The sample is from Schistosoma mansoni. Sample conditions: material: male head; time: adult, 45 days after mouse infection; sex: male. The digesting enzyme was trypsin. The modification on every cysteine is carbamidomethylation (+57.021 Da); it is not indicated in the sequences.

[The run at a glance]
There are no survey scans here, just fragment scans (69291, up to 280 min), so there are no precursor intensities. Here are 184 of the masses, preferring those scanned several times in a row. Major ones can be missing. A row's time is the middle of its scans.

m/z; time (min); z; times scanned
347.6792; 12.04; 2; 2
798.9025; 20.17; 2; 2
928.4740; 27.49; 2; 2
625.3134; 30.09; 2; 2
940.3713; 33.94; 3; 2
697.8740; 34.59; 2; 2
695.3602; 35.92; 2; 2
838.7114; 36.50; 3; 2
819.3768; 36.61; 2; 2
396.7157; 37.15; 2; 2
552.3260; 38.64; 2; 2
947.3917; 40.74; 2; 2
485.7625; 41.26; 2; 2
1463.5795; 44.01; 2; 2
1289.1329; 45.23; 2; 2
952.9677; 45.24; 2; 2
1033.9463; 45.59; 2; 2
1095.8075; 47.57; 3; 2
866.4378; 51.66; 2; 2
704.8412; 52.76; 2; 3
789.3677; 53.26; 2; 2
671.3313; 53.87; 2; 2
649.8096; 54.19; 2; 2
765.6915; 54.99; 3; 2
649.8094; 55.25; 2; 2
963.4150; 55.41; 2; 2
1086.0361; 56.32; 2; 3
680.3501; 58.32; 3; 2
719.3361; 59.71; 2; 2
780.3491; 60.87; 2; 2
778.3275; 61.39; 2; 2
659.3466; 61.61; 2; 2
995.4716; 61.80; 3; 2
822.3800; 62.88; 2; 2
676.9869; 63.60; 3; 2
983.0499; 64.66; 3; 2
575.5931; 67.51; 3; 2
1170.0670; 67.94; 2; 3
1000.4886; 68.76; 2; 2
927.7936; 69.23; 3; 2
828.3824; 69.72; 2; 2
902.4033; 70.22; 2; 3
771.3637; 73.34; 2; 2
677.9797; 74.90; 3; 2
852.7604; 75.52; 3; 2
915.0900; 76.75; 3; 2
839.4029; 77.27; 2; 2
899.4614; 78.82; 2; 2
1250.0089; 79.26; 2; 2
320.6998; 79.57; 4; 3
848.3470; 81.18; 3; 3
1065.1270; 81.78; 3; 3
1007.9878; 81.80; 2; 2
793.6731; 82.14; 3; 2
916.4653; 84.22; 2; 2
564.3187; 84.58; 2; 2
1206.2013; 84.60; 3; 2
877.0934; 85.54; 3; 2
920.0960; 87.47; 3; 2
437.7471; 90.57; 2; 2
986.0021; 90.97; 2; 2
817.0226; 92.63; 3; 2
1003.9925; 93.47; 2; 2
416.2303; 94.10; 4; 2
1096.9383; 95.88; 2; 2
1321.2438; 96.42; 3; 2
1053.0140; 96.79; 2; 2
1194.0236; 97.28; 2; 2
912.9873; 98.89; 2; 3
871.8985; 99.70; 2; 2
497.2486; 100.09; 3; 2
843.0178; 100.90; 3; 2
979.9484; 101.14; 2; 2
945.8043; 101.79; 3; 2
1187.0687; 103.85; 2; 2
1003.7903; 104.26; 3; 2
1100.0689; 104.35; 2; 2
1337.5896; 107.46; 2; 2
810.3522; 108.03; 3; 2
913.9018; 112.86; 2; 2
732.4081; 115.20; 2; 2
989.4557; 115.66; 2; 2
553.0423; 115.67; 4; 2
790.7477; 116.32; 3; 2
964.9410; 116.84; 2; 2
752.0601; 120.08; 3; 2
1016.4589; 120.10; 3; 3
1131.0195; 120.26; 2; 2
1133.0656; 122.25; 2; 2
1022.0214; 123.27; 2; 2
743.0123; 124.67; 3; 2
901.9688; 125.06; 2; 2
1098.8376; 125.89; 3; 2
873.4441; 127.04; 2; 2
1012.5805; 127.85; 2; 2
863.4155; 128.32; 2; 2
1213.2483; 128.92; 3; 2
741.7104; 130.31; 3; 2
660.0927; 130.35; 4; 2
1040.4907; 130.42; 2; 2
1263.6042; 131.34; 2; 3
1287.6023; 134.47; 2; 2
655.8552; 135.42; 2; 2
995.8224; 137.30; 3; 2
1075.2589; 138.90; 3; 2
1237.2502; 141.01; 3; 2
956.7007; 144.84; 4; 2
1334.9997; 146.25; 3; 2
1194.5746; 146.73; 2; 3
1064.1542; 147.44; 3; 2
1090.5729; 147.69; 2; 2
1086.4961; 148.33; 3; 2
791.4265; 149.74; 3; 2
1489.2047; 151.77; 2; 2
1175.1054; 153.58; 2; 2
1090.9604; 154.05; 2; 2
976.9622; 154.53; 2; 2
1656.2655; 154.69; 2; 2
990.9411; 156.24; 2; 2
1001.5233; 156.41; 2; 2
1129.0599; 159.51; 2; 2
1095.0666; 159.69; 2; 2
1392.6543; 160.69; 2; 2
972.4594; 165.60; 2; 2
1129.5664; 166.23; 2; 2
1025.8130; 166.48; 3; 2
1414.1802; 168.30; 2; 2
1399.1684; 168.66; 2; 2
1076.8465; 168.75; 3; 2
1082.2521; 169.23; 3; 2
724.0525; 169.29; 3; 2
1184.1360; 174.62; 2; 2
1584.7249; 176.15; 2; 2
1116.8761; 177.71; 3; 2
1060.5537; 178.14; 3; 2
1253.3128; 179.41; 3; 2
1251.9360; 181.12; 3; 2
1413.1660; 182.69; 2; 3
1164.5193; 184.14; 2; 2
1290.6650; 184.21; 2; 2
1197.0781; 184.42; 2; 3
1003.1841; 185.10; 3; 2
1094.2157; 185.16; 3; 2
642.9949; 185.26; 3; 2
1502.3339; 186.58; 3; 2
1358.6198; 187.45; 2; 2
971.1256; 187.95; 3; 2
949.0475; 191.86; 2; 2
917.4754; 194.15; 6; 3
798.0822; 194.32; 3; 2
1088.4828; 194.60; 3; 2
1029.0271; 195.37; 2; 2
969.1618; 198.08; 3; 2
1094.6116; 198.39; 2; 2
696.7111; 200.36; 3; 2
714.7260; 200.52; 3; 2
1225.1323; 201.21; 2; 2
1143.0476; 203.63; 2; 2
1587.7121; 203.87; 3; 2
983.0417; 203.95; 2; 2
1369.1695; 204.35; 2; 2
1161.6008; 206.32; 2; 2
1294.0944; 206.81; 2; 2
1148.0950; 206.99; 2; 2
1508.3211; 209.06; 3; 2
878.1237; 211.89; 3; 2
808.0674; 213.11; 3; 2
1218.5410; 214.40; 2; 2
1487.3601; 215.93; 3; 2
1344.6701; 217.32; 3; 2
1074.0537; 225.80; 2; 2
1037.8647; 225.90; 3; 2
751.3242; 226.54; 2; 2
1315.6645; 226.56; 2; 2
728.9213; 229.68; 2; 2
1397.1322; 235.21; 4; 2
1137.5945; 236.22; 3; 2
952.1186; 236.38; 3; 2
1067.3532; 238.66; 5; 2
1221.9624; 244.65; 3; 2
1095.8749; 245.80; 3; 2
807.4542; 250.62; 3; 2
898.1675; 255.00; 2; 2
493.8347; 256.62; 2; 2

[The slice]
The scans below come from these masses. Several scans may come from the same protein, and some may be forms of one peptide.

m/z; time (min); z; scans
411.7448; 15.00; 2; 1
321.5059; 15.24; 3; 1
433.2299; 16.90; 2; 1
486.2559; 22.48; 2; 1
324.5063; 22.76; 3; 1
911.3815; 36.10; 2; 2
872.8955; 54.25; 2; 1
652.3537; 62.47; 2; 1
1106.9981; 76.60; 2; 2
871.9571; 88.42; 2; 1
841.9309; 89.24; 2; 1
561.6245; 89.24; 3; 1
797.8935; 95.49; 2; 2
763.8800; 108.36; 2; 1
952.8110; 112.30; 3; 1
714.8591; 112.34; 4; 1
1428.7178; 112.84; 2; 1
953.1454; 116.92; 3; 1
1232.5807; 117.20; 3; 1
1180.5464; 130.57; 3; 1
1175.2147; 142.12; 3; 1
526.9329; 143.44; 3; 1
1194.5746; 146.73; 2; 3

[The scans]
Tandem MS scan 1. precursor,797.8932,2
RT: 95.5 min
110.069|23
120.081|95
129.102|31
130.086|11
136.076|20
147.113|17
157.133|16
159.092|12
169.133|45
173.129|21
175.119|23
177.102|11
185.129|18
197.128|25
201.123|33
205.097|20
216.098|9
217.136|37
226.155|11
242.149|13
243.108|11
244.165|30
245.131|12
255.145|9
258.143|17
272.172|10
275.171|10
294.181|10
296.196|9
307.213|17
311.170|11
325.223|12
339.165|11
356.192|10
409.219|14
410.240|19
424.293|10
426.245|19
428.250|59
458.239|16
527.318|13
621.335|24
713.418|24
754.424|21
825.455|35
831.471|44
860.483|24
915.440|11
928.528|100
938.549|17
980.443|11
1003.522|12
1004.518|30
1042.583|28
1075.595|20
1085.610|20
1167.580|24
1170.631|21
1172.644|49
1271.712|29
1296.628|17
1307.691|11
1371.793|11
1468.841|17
Identified fragments: Imm-F at 120.081, y1-H2O at 129.102, y1-NH3 at 130.086, y1 at 147.113, a2 at 157.133, b2 at 185.129, b3 at 242.149, y2-NH3 at 258.143, y2 at 275.171, b4-NH3 at 339.165, b4 at 356.192, y8-CH4SO at 915.440
Peptide call: LAGNFLEDM(ox)EAIQK (prob. 90%)

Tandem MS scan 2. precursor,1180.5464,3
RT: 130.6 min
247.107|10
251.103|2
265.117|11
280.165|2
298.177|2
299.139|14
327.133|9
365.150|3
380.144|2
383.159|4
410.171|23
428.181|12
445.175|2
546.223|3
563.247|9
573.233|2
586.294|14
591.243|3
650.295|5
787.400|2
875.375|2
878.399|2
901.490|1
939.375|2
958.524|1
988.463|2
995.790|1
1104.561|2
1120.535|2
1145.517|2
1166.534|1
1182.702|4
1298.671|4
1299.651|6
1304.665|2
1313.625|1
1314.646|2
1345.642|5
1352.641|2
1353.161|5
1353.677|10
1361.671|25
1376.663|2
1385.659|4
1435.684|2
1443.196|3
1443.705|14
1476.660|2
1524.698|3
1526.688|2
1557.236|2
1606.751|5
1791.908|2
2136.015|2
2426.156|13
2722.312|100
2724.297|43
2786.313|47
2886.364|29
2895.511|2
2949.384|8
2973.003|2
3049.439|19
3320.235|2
Identified fragments: b2-H2O at 247.107, b2 at 265.117, int. PSI-H2O at 280.165, int. PSI at 298.177, y6 2+ at 383.159, b3-H2O at 410.171, b3 at 428.181, a4 at 563.247, b4-H2O at 573.233, y5-CH4SO at 586.294, b4 at 591.243, y5 at 650.295, y8 at 939.375, y9-CH4SO at 988.463, b11 at 1352.641, y26-CH4SO at 2722.312, y26 at 2786.313, y27 at 2949.384
Peptide call: YTYYYPSIVTTRPLSSSGSYSNLSSDM(ox)QAER (prob. 90%)

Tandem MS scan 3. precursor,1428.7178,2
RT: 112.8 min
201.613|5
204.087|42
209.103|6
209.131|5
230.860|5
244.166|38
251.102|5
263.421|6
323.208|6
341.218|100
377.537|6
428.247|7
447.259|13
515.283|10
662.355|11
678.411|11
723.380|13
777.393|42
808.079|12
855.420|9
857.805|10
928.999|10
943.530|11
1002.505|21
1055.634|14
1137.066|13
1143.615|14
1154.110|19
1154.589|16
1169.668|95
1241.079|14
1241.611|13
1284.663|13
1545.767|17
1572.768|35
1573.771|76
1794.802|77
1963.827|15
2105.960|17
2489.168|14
Identified fragments: y2 at 244.166, a2 at 251.102, y3-H2O at 323.208, y3 at 341.218, y4 at 428.247, y5 at 515.283, y7 at 723.380, y12 at 1284.663, b13 at 1572.768
Peptide call: DYEINRPTNNEILPTSYLHASSPPK (prob. 90%)

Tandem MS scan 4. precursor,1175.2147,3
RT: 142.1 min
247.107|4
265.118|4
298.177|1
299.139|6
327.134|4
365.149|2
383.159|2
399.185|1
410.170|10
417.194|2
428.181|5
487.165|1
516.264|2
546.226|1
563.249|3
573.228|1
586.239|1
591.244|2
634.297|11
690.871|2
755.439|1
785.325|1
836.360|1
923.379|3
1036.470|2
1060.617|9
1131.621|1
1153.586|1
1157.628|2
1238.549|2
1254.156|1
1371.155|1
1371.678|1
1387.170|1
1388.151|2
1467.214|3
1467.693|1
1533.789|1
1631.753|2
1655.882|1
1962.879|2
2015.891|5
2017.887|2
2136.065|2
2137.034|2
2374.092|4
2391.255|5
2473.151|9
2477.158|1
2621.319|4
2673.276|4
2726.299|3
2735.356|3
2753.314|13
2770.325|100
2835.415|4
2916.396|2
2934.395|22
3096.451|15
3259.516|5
Against scan 2, the neutral mass is about 16.00 Da lighter. Recurring here: that scan's b2, b3 and b4. Shifted by that mass: scan 2's y5 to 634.297, y8 to 923.379, y26 to 2770.325.
Identified fragments: b2-H2O at 247.107, b2 at 265.118, int. PSI at 298.177, int. YY-CO at 299.139, int. YY at 327.134, b3-H2O at 410.170, b3 at 428.181, a4 at 563.249, b4-H2O at 573.228, b4 at 591.244, y5 at 634.297, y7 at 836.360, y8 at 923.379, y9 at 1036.470, b25 2+ at 1388.151, y19 at 2015.891, y23 at 2473.151, y25 at 2673.276, y26-NH3 at 2753.314, y26 at 2770.325, y28 at 3096.451, y29 at 3259.516
Peptide call: YTYYYPSIVTTRPLSSSGSYSNLSSDMQAER (prob. 90%)

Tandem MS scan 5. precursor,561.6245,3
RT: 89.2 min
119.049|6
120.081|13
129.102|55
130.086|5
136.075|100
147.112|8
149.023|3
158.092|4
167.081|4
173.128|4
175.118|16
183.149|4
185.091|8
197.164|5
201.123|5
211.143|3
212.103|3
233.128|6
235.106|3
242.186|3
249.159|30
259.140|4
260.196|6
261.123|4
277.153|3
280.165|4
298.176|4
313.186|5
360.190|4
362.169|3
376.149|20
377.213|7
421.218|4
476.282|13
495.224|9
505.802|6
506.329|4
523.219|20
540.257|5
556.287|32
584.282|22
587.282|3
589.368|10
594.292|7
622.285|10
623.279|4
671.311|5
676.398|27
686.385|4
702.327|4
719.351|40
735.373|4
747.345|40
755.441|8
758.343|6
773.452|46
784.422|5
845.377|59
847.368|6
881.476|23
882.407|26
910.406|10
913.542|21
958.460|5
Identified fragments: Imm-Y at 136.075, y1-NH3 at 158.092, y1 at 175.118, y2-NH3 at 259.140, int. PSI-H2O at 280.165, int. PSI at 298.176, y3-NH3 at 360.190, y3 at 377.213, b3 at 421.218, y4 at 476.282, b7-H2O 2+ at 495.224, a4 at 556.287, b4 at 584.282, y5 at 589.368, y6 at 676.398, a5 at 719.351, b5 at 747.345, y7-H2O at 755.441, y7 at 773.452, a6 at 882.407, b6 at 910.406
Peptide call: RYTYYYPSIVTTR (prob. 99%)

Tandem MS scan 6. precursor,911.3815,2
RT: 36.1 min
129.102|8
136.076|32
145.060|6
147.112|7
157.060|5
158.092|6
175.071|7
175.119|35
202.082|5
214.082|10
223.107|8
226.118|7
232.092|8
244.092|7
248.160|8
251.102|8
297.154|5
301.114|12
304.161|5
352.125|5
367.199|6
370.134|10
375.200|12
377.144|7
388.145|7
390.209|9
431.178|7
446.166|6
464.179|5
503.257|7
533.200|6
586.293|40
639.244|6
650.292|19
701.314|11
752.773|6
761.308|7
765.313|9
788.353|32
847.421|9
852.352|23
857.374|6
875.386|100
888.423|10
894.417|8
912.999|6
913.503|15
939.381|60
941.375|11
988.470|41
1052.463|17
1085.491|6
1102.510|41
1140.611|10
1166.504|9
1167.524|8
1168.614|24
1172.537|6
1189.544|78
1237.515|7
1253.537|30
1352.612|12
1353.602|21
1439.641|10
Identified fragments: Imm-Y at 136.076, b2-H2O at 157.060, y1-NH3 at 158.092, b2 at 175.071, y1 at 175.119, int. SSG-H2O at 214.082, int. SSG at 232.092, b3-H2O at 244.092, b4-H2O at 301.114, y2 at 304.161, y3 at 375.200, b5-H2O at 388.145, y4 at 503.257, y5-CH4SO at 586.293, y5 at 650.292, y6 at 765.313, y7-CH4SO at 788.353, y7 at 852.352, y8-CH4SO at 875.386, y8 at 939.381, y9-CH4SO at 988.470, y9 at 1052.463, y10-CH4SO at 1102.510, y10 at 1166.504, y11-CH4SO at 1189.544, y11 at 1253.537, y12-CH4SO at 1352.612, y13-CH4SO at 1439.641
Peptide call: SSSGSYSNLSSDM(ox)QAER (prob. 99%)

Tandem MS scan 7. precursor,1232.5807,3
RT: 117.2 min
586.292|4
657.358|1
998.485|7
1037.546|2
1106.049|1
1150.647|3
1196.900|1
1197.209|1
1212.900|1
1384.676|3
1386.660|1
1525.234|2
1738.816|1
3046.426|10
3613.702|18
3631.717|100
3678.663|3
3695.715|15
Identified fragments: y5-CH4SO at 586.292, y26-H2O 2+ at 1384.676, b27 at 3046.426, precursor at 3695.715
Peptide call: RYTYYYPSIVTTRPLSSSGSYSNLSSDM(ox)QAER (prob. 60%)

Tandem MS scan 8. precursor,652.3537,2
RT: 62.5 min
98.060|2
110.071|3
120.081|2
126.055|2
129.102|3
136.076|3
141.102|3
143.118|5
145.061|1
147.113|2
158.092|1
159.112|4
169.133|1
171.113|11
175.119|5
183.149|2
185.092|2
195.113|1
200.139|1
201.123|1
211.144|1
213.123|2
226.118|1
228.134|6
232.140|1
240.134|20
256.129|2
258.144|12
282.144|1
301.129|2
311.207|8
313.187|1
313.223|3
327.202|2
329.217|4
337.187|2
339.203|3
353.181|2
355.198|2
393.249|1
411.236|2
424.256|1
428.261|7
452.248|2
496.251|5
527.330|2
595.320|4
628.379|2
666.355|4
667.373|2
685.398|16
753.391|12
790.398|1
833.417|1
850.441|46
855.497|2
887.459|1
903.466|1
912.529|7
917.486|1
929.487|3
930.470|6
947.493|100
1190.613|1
Identified fragments: Imm-Y at 136.076, a2 at 143.118, int. GS at 145.061, y1-NH3 at 158.092, b2 at 171.113, y1 at 175.119, int. PS at 185.092, int. PP at 195.113, int. AVG at 228.134, b3-H2O at 240.134, int. PSA at 256.129, b3 at 258.144, int. PPS at 282.144, b4-H2O at 339.203, int. PPSA at 353.181, int. PSAV at 355.198, int. PPSAV at 452.248, y4 at 496.251, y5 at 595.320, y6 at 666.355, y7 at 753.391, y8-NH3 at 833.417, y8 at 850.441, y9-H2O at 929.487, y9-NH3 at 930.470, y9 at 947.493, y12 at 1190.613
Peptide call: LGSVPPSAVGTYR (prob. 99%)

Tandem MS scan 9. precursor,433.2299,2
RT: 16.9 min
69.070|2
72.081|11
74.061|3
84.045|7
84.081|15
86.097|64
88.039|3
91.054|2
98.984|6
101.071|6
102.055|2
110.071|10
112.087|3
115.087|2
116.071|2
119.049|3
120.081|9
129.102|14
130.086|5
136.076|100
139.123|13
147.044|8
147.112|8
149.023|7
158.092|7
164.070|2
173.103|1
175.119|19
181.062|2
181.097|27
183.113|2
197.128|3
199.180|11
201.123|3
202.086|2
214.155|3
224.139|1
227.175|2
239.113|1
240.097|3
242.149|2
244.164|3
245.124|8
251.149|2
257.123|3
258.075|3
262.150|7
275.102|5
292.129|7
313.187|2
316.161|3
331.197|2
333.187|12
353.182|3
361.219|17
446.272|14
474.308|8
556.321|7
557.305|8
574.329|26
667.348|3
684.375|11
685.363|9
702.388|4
Identified fragments: Imm-Q-NH3 at 84.045, Imm-L/I at 86.097, Imm-Q at 101.071, Imm-R-NH3 at 112.087, Imm-Y at 136.076, y1-NH3 at 158.092, y1 at 175.119, int. QL-CO at 214.155, int. QL at 242.149, y2-NH3 at 245.124, int. QQ at 257.123, y2 at 262.150, b2-NH3 at 275.102, b2 at 292.129, int. QLA at 313.187, y3-NH3 at 316.161, y3 at 333.187, y4 at 446.272, y5-H2O at 556.321, y5-NH3 at 557.305, y5 at 574.329, y6-H2O at 684.375, y6-NH3 at 685.363, y6 at 702.388
Peptide call: YQQLASR (prob. 99%)

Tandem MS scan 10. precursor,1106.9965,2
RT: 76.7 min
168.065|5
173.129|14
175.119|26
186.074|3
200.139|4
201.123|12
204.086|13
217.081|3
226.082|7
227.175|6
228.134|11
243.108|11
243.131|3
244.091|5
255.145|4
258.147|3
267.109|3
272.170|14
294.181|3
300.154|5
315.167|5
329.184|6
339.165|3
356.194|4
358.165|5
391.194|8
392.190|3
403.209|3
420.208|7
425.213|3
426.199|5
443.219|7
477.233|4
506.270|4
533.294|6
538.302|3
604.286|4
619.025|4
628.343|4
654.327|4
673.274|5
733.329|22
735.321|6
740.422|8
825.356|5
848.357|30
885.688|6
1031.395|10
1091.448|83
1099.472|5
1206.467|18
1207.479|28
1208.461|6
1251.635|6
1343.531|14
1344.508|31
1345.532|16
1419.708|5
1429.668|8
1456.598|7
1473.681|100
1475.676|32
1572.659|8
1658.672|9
Identified fragments: a2 at 173.129, y1 at 175.119, b2 at 201.123, int. DGA at 244.091, y2-NH3 at 255.145, y2 at 272.170, int. NLS at 315.167, b3 at 329.184, int. LQN at 356.194, y3 at 403.209, b4-H2O at 425.213, b4-NH3 at 426.199, b4 at 443.219, b5-H2O at 538.302, y5 at 604.286, y6 at 733.329, y7 at 848.357, y10 at 1091.448, y11 at 1206.467, y12 at 1343.531, y13 at 1456.598
Peptide call: SLQNLSNLHDGADDENSMPR (prob. 99%)

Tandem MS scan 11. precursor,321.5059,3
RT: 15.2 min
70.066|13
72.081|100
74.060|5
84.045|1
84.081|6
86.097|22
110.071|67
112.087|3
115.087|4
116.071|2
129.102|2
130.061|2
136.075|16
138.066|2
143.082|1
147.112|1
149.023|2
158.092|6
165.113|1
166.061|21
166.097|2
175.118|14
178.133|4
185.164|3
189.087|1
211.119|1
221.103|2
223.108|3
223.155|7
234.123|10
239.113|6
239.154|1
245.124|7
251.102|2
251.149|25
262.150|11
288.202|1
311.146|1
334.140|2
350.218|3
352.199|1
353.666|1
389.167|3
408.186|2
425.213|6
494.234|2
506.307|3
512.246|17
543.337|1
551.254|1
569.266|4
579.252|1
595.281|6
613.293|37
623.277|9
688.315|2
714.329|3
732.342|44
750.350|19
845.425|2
Identified fragments: Imm-V at 72.081, Imm-T at 74.060, Imm-L/I at 86.097, Imm-H at 110.071, Imm-R-NH3 at 112.087, Imm-Y at 136.075, y1-NH3 at 158.092, y1 at 175.118, a2 at 185.164, int. TS at 189.087, int. HT-CO at 211.119, int. HT-H2O at 221.103, int. SY-CO at 223.108, int. IH-CO at 223.155, int. HT at 239.113, y2-NH3 at 245.124, int. SY at 251.102, int. IH at 251.149, y2 at 262.150, b3 at 350.218, int. IHT at 352.199, y3-NH3 at 408.186, y3 at 425.213, y4-H2O at 494.234, y4 at 512.246, y5-H2O at 595.281, y5 at 613.293, y6-H2O at 732.342, y6 at 750.350, y7-H2O at 845.425
Peptide call: VIHTSYSR (prob. 99%)

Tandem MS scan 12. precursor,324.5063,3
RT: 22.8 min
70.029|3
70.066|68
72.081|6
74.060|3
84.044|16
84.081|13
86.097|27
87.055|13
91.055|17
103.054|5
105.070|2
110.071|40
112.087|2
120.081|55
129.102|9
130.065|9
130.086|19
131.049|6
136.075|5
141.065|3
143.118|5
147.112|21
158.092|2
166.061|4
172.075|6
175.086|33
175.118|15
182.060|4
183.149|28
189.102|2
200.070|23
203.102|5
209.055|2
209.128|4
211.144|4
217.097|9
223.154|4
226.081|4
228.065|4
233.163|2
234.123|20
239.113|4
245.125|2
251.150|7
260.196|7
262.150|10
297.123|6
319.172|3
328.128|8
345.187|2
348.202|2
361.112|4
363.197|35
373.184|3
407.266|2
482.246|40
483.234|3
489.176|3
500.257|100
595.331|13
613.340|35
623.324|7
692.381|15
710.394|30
Identified fragments: Imm-P at 70.066, Imm-T at 74.060, Imm-L/I at 86.097, a1 at 87.055, Imm-H at 110.071, Imm-R-NH3 at 112.087, Imm-F at 120.081, y1-NH3 at 158.092, y1 at 175.118, int. PL-CO at 183.149, int. PL at 211.144, int. LH-CO at 223.154, a2 at 234.123, int. HT at 239.113, y2-NH3 at 245.125, int. LH at 251.150, y2 at 262.150, y3-H2O at 345.187, int. PLH at 348.202, y3 at 363.197, y4-H2O at 482.246, y4-NH3 at 483.234, y4 at 500.257, y5-H2O at 595.331, y5 at 613.340, y6-H2O at 692.381, y6 at 710.394
Peptide call: NFPLHTSR (prob. 99%)

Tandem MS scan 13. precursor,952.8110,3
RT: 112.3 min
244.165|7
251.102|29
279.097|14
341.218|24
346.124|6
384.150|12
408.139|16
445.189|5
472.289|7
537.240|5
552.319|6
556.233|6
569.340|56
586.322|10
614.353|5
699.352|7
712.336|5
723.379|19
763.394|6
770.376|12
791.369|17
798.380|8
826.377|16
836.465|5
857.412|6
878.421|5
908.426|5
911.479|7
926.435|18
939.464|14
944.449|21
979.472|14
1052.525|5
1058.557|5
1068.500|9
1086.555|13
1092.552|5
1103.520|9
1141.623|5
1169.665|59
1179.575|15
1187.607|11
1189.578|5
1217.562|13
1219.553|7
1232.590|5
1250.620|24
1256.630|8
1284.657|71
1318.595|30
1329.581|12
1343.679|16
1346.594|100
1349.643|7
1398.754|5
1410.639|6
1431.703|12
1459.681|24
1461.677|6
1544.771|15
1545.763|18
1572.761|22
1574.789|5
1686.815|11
Same neutral mass as scan 3, in a different charge state. Shared peaks include scan 3's b13, y2, y3, y7 and y12.
Identified fragments: y2 at 244.165, a2 at 251.102, b2 at 279.097, y3 at 341.218, b3 at 408.139, int. PTNNE at 556.233, y6 at 586.322, y7 at 723.379, b6 at 791.369, y8 at 836.465, y10 at 1086.555, b9 at 1103.520, y11 at 1187.607, b10 at 1217.562, y12 at 1284.657, a11 at 1318.595, b11-NH3 at 1329.581, b11 at 1346.594, b12 at 1459.681, a13 at 1544.771, a13 isotope at 1545.763, b13 at 1572.761
Peptide call: DYEINRPTNNEILPTSYLHASSPPK (prob. 99%)

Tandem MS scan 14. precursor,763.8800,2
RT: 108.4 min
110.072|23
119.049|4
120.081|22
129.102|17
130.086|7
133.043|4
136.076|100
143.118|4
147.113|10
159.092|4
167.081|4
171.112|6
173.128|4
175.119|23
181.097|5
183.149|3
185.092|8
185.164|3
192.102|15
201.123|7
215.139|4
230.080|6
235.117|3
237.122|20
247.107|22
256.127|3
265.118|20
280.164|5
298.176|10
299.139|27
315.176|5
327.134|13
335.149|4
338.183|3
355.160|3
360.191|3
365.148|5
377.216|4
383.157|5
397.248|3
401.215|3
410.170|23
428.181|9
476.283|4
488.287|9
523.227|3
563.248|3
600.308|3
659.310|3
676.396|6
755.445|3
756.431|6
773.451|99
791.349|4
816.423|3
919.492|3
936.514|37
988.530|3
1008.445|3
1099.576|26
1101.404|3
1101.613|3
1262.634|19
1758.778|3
Against scan 5, the neutral mass is about 156.11 Da lighter. Recurring here: scan 5's y1, y3, y4, y6 and y7. Shifted by that mass: scan 5's b3 to 265.118 (b2 here), b4 to 428.181 (b3 here).
Identified fragments: Imm-Y at 136.076, int. PS-H2O at 167.081, int. SI-CO at 173.128, y1 at 175.119, int. PS at 185.092, int. SI at 201.123, a2 at 237.122, b2-H2O at 247.107, b2 at 265.118, int. PSI-H2O at 280.164, int. PSI at 298.176, int. YY-CO at 299.139, int. YY at 327.134, y3-NH3 at 360.191, y3 at 377.216, b3-H2O at 410.170, b3 at 428.181, y4 at 476.283, y6 at 676.396, y7-H2O at 755.445, y7-NH3 at 756.431, y7 at 773.451, y8-NH3 at 919.492, y8 at 936.514, y9 at 1099.576, y10 at 1262.634
Peptide call: YTYYYPSIVTTR (prob. 99%)

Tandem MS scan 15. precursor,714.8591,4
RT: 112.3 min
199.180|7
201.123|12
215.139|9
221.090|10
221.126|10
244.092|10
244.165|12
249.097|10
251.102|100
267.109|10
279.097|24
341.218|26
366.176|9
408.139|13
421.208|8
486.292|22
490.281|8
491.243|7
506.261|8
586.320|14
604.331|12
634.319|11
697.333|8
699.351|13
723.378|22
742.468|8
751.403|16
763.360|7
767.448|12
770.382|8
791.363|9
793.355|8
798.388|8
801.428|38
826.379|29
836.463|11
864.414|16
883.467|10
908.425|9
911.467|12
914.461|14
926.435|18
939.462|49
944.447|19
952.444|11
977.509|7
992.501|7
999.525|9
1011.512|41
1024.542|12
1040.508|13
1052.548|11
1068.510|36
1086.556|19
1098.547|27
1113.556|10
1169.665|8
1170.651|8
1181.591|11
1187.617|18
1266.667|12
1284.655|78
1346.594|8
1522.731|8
The same neutral mass as scan 13, in a different charge state and at about the same time. Recurring here: scan 13's b11, y2, y3, y6, y7, y8, y10 and y12.
Identified fragments: y2 at 244.165, a2 at 251.102, b2 at 279.097, y3 at 341.218, b3 at 408.139, y6 at 586.320, y12-NH3 2+ at 634.319, y7 at 723.378, b6 at 791.363, y8 at 836.463, y24 3+ at 914.461, y9 at 999.525, y10 at 1086.556, y12 at 1284.655, b11 at 1346.594
Peptide call: DYEINRPTNNEILPTSYLHASSPPK (prob. 99%)

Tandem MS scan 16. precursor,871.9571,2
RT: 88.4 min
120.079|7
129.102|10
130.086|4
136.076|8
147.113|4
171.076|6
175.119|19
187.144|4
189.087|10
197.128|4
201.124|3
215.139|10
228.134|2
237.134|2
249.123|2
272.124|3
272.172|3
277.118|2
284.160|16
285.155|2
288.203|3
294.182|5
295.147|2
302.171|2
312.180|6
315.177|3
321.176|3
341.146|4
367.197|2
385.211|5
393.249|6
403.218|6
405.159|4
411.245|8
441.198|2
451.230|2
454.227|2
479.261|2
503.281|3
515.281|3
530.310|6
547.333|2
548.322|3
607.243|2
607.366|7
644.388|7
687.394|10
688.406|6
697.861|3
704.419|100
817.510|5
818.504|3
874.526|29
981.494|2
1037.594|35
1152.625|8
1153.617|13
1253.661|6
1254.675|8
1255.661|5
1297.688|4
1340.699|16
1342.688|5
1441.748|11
Identified fragments: Imm-Y at 136.076, b2-H2O at 171.076, y1 at 175.119, int. TI-CO at 187.144, b2 at 189.087, int. PV at 197.128, int. TI at 215.139, int. VH at 237.134, b3-H2O at 284.160, int. PPV at 294.182, y2-NH3 at 295.147, b3 at 302.171, y2 at 312.180, b4-H2O at 385.211, int. PPVV at 393.249, b4 at 403.218, int. TSTD at 405.159, y3 at 411.245, int. PPVVH at 530.310, y5 at 607.366, y6-NH3 at 687.394, y6 at 704.419, y7 at 817.510, y8 at 874.526, y9 at 1037.594, y10 at 1152.625, y11 at 1253.661, y11 isotope at 1254.675, y12 at 1340.699, y13 at 1441.748
Peptide call: STITSTDYGLPPVVHR (prob. 99%)

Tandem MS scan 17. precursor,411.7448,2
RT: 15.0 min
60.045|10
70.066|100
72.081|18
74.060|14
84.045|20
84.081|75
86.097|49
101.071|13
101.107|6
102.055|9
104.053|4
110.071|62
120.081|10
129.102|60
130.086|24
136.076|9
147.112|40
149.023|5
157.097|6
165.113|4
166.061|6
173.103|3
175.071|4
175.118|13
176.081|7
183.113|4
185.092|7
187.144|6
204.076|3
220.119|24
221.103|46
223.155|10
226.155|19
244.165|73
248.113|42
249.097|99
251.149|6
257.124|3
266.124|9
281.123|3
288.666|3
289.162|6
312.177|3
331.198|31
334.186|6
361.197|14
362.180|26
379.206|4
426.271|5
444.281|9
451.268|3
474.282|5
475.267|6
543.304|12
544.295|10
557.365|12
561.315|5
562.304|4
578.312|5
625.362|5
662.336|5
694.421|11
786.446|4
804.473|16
Identified fragments: Imm-S at 60.045, Imm-P at 70.066, Imm-Q-NH3 at 84.045, Imm-K-NH3 at 84.081, Imm-L/I at 86.097, a1 at 101.071, Imm-K at 101.107, Imm-H at 110.071, y1-H2O at 129.102, y1-NH3 at 130.086, y1 at 147.112, int. SP-CO at 157.097, int. SP at 185.092, int. HI-CO at 223.155, y2-H2O at 226.155, y2 at 244.165, b2-H2O at 248.113, b2-NH3 at 249.097, int. HI at 251.149, b2 at 266.124, y3 at 331.198, b3-H2O at 361.197, b3-NH3 at 362.180, b3 at 379.206, y4-H2O at 426.271, y4 at 444.281, int. HILS at 451.268, b4-H2O at 474.282, b4-NH3 at 475.267, y5 at 557.365, b5-H2O at 561.315, y6 at 694.421
Peptide call: QHILSPK (prob. 99%)

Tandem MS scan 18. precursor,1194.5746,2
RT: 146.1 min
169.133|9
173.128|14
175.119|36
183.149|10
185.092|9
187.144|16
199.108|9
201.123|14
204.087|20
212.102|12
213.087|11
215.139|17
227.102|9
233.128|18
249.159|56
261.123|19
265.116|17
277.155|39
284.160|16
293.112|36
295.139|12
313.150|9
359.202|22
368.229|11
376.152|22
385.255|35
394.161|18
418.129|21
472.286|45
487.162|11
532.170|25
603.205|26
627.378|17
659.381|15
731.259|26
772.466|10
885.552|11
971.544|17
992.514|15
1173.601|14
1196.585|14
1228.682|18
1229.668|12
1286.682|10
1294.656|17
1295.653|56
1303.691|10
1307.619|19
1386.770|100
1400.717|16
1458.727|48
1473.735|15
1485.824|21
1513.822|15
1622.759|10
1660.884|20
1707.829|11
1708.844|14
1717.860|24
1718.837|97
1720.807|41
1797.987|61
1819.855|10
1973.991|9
Identified fragments: y1 at 175.119, a2 at 249.159, b2 at 277.155, y3-NH3 at 368.229, int. YET-H2O at 376.152, y3 at 385.255, int. YET at 394.161, y5 at 627.378, y8 at 992.514, y11 at 1295.653, y12 at 1458.727, y14 at 1718.837, y15 at 1819.855
Peptide call: YIYETPYYTTTYSN(deam)IEPIR (prob. 95%)

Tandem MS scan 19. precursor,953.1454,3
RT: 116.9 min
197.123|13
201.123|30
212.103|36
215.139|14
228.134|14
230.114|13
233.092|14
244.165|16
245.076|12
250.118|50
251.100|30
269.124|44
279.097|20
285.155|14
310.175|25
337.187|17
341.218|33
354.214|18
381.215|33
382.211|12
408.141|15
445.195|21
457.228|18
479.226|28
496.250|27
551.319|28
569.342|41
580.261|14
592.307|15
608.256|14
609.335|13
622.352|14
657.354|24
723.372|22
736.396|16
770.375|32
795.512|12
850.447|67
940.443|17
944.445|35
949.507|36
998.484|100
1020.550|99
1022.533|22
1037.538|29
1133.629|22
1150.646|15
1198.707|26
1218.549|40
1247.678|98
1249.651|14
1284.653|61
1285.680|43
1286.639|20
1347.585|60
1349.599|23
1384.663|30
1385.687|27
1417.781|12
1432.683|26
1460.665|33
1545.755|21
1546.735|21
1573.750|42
Relative to scan 3, the neutral mass is about 0.99 Da heavier. The peaks in common include scan 3's y2, y3, y7 and y12. Moved by the same mass: that scan's b13 to 1573.750.
Identified fragments: y2 at 244.165, a2 at 251.100, b2 at 279.097, y3 at 341.218, b3 at 408.141, y7 at 723.372, b10 at 1218.549, y12 at 1284.653, b11 at 1347.585, b12 at 1460.665, a13 at 1545.755, b13 at 1573.750
Peptide call: DYEINRPTNN(deam)EILPTSYLHASSPPK (prob. 60%); alternatively DYEIN(deam)RPTNNEILPTSYLHASSPPK (prob. 20%); alternatively DYEINRPTN(deam)NEILPTSYLHASSPPK (prob. 10%)
Too few site-determining ions to place the modification firmly.

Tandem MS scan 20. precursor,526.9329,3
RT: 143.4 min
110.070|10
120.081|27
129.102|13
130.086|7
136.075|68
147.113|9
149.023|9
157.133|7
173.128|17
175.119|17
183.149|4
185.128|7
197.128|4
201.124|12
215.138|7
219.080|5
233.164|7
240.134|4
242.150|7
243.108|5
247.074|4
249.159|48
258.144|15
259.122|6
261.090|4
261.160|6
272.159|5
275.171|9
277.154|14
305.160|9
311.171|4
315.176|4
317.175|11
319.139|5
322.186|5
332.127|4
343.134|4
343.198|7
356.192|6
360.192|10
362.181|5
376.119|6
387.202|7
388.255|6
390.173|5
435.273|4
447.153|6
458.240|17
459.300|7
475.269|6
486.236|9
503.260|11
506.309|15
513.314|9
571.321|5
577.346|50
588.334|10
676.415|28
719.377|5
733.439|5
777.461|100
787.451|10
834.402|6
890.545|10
Compared with scan 1, this peptide measures about 15.99 Da lighter. Recurring here: scan 1's b2, b3, b4, y1 and y2.
Identified fragments: Imm-F at 120.081, y1-H2O at 129.102, y1-NH3 at 130.086, y1 at 147.113, a2 at 157.133, b2 at 185.128, b3 at 242.150, int. AGN at 243.108, y2-NH3 at 258.144, y2 at 275.171, int. GNF at 319.139, int. MEA at 332.127, b4 at 356.192, y6 2+ at 360.192, int. EDM at 376.119, y3 at 388.255, int. AGNF at 390.173, int. DMEA at 447.153, a5 at 475.269, b5-NH3 at 486.236, b5 at 503.260, y5 at 588.334, y6 at 719.377, y7 at 834.402
Peptide call: LAGNFLEDMEAIQK (prob. 99%)
Likely interfering peptide: YLTVAAIFR, 2+, precursor 527.31. Ions: y1 at 175.119, b2 at 277.154, y2 at 322.186, y3 at 435.273, y4 at 506.309, y5 at 577.346, y6 at 676.415, y7 at 777.461, y8 at 890.545

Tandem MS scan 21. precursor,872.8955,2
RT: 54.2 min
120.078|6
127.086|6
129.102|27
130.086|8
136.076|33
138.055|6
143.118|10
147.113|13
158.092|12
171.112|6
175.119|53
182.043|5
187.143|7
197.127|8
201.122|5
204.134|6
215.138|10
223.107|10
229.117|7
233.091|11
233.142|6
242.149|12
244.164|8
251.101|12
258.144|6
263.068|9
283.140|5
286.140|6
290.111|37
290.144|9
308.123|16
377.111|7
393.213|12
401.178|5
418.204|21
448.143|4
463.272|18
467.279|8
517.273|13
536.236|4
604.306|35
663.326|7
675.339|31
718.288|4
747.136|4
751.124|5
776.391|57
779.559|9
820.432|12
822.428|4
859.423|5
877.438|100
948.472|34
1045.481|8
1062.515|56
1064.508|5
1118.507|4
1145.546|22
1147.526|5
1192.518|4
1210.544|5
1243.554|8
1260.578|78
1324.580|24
Identified fragments: Imm-Y at 136.076, int. GI-CO at 143.118, y1-NH3 at 158.092, int. GI at 171.112, y1 at 175.119, int. ID-CO at 201.122, a2 at 223.107, int. ID at 229.117, b2-H2O at 233.091, b2 at 251.101, int. SGI at 258.144, int. DM(ox) at 263.068, int. GID at 286.140, b3-H2O at 290.111, y2 at 290.144, b3 at 308.123, int. DM(ox)N at 377.111, y3-NH3 at 401.178, y3 at 418.204, y4 at 517.273, b5 at 536.236, y5 at 604.306, y6 at 675.339, y7 at 776.391, y8-H2O at 859.423, y8 at 877.438, y9 at 948.472, y10-NH3 at 1045.481, y10 at 1062.515, y11-CH4SO at 1145.546, y11-NH3 at 1192.518, y12-CH4SO at 1260.578, y12 at 1324.580
Peptide call: YSGIDM(ox)NATTASVQDR (prob. 99%)

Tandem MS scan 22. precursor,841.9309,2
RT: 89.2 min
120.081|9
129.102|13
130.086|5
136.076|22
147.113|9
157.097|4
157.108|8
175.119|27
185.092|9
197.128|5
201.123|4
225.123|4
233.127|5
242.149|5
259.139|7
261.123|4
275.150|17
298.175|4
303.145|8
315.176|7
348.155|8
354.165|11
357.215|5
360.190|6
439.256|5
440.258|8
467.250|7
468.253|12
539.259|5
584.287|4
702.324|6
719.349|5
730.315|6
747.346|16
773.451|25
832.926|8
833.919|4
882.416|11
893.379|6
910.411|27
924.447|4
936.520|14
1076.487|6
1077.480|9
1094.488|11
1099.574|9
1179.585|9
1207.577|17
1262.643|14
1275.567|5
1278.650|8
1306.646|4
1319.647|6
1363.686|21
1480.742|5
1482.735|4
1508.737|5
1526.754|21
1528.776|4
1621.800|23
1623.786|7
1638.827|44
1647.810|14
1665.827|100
Same neutral mass as scan 5, in a different charge state and at about the same time. Shared peaks include scan 5's b4, b5, b6, y1 and y7.
Identified fragments: Imm-Y at 136.076, int. PS-CO at 157.097, y1-H2O at 157.108, y1 at 175.119, int. PS at 185.092, int. SI at 201.123, int. YP-CO at 233.127, y2-NH3 at 259.139, int. YP at 261.123, int. PSI at 298.175, b2-NH3 at 303.145, int. YPS at 348.155, y3-NH3 at 360.190, b4 at 584.287, a5 at 719.349, b5-NH3 at 730.315, b5 at 747.346, y7 at 773.451, precursor-H2O 2+ at 832.926, a6 at 882.416, b6-NH3 at 893.379, b6 at 910.411, y8 at 936.520, b8-H2O at 1076.487, b8 at 1094.488, y9 at 1099.574, a9 at 1179.585, b9 at 1207.577, y10 at 1262.643, a10 at 1278.650, b10 at 1306.646, y11 at 1363.686, a12 at 1480.742, b12 at 1508.737, y12 at 1526.754
Peptide call: RYTYYYPSIVTTR (prob. 99%)

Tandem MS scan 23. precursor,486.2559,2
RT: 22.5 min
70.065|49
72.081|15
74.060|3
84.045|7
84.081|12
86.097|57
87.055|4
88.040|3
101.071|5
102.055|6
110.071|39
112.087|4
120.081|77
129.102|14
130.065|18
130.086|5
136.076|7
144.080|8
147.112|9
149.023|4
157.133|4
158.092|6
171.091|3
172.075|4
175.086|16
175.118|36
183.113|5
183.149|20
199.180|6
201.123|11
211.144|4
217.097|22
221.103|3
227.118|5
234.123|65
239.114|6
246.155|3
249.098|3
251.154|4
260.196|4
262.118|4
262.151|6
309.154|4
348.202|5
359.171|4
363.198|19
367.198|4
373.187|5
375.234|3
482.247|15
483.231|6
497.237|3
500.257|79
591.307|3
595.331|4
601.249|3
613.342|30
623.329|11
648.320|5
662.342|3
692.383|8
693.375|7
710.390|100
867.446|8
The same neutral mass as scan 12, in a different charge state and at about the same time. Shared peaks include scan 12's y1, y2, y3, y4, y5 and y6.
Identified fragments: Imm-P at 70.065, Imm-T at 74.060, Imm-L/I at 86.097, a1 at 87.055, Imm-H at 110.071, Imm-R-NH3 at 112.087, Imm-F at 120.081, y1-NH3 at 158.092, y1 at 175.118, int. PL-CO at 183.149, int. PL at 211.144, int. HT-H2O at 221.103, a2 at 234.123, int. HT at 239.114, b2 at 262.118, y2 at 262.151, int. PLH at 348.202, b3 at 359.171, y3 at 363.198, y4-H2O at 482.247, y4-NH3 at 483.231, y4 at 500.257, b5-H2O at 591.307, y5-H2O at 595.331, y5 at 613.342, y6-H2O at 692.383, y6 at 710.390
Peptide call: NFPLHTSR (prob. 99%)

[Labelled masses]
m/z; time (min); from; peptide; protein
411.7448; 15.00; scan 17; QHILSPK; Uncharacterized protein (A0A3Q0KRF9)
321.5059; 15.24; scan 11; VIHTSYSR; Uncharacterized protein (A0A3Q0KRF9)
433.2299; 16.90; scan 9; YQQLASR; Uncharacterized protein (A0A3Q0KRF9)
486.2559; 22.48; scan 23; NFPLHTSR; Uncharacterized protein (A0A3Q0KRF9)
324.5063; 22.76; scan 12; NFPLHTSR; Uncharacterized protein (A0A3Q0KRF9)
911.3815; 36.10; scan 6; SSSGSYSNLSSDM(ox)QAER; Uncharacterized protein (A0A3Q0KRF9)
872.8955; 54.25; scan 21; YSGIDM(ox)NATTASVQDR; Uncharacterized protein (A0A3Q0KRF9)
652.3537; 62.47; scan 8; LGSVPPSAVGTYR; Uncharacterized protein (A0A3Q0KRF9)
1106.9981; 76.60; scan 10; SLQNLSNLHDGADDENSMPR; Uncharacterized protein (A0A3Q0KRF9)
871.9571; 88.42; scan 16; STITSTDYGLPPVVHR; Uncharacterized protein (A0A3Q0KRF9)
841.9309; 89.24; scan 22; RYTYYYPSIVTTR; Uncharacterized protein (A0A3Q0KRF9)
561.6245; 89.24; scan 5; RYTYYYPSIVTTR; Uncharacterized protein (A0A3Q0KRF9)
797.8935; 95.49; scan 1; LAGNFLEDM(ox)EAIQK; Uncharacterized protein (A0A3Q0KRF9)
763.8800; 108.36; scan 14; YTYYYPSIVTTR; Uncharacterized protein (A0A3Q0KRF9)
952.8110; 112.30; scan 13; DYEINRPTNNEILPTSYLHASSPPK; Uncharacterized protein (A0A3Q0KRF9)
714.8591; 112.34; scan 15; DYEINRPTNNEILPTSYLHASSPPK; Uncharacterized protein (A0A3Q0KRF9)
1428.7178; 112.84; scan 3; DYEINRPTNNEILPTSYLHASSPPK; Uncharacterized protein (A0A3Q0KRF9)
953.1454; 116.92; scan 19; DYEINRPTNN(deam)EILPTSYLHASSPPK (site uncertain); Uncharacterized protein (A0A3Q0KRF9)
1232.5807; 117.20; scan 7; RYTYYYPSIVTTRPLSSSGSYSNLSSDM(ox)QAER (uncertain); Uncharacterized protein (A0A3Q0KRF9), if the peptide is right
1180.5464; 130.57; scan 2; YTYYYPSIVTTRPLSSSGSYSNLSSDM(ox)QAER; Uncharacterized protein (A0A3Q0KRF9)
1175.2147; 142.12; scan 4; YTYYYPSIVTTRPLSSSGSYSNLSSDMQAER; Uncharacterized protein (A0A3Q0KRF9)
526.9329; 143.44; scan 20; LAGNFLEDMEAIQK; Uncharacterized protein (A0A3Q0KRF9)
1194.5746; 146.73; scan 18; YIYETPYYTTTYSN(deam)IEPIR; Uncharacterized protein (A0A3Q0KRF9)

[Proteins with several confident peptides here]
- Scans 1, 2, 3, 4, 5, 6, 8, 9, 10, 11, 12, 13, 14, 15, 16, 17, 18, 19, 20, 21, 22 and 23: 15 peptides of Uncharacterized protein (A0A3Q0KRF9). These scans cover residues 11-24, 161-192, 201-265, 272-290, 300-331, 376-391 and 396-402 of its 408 residues. Scan 7 may belong here too.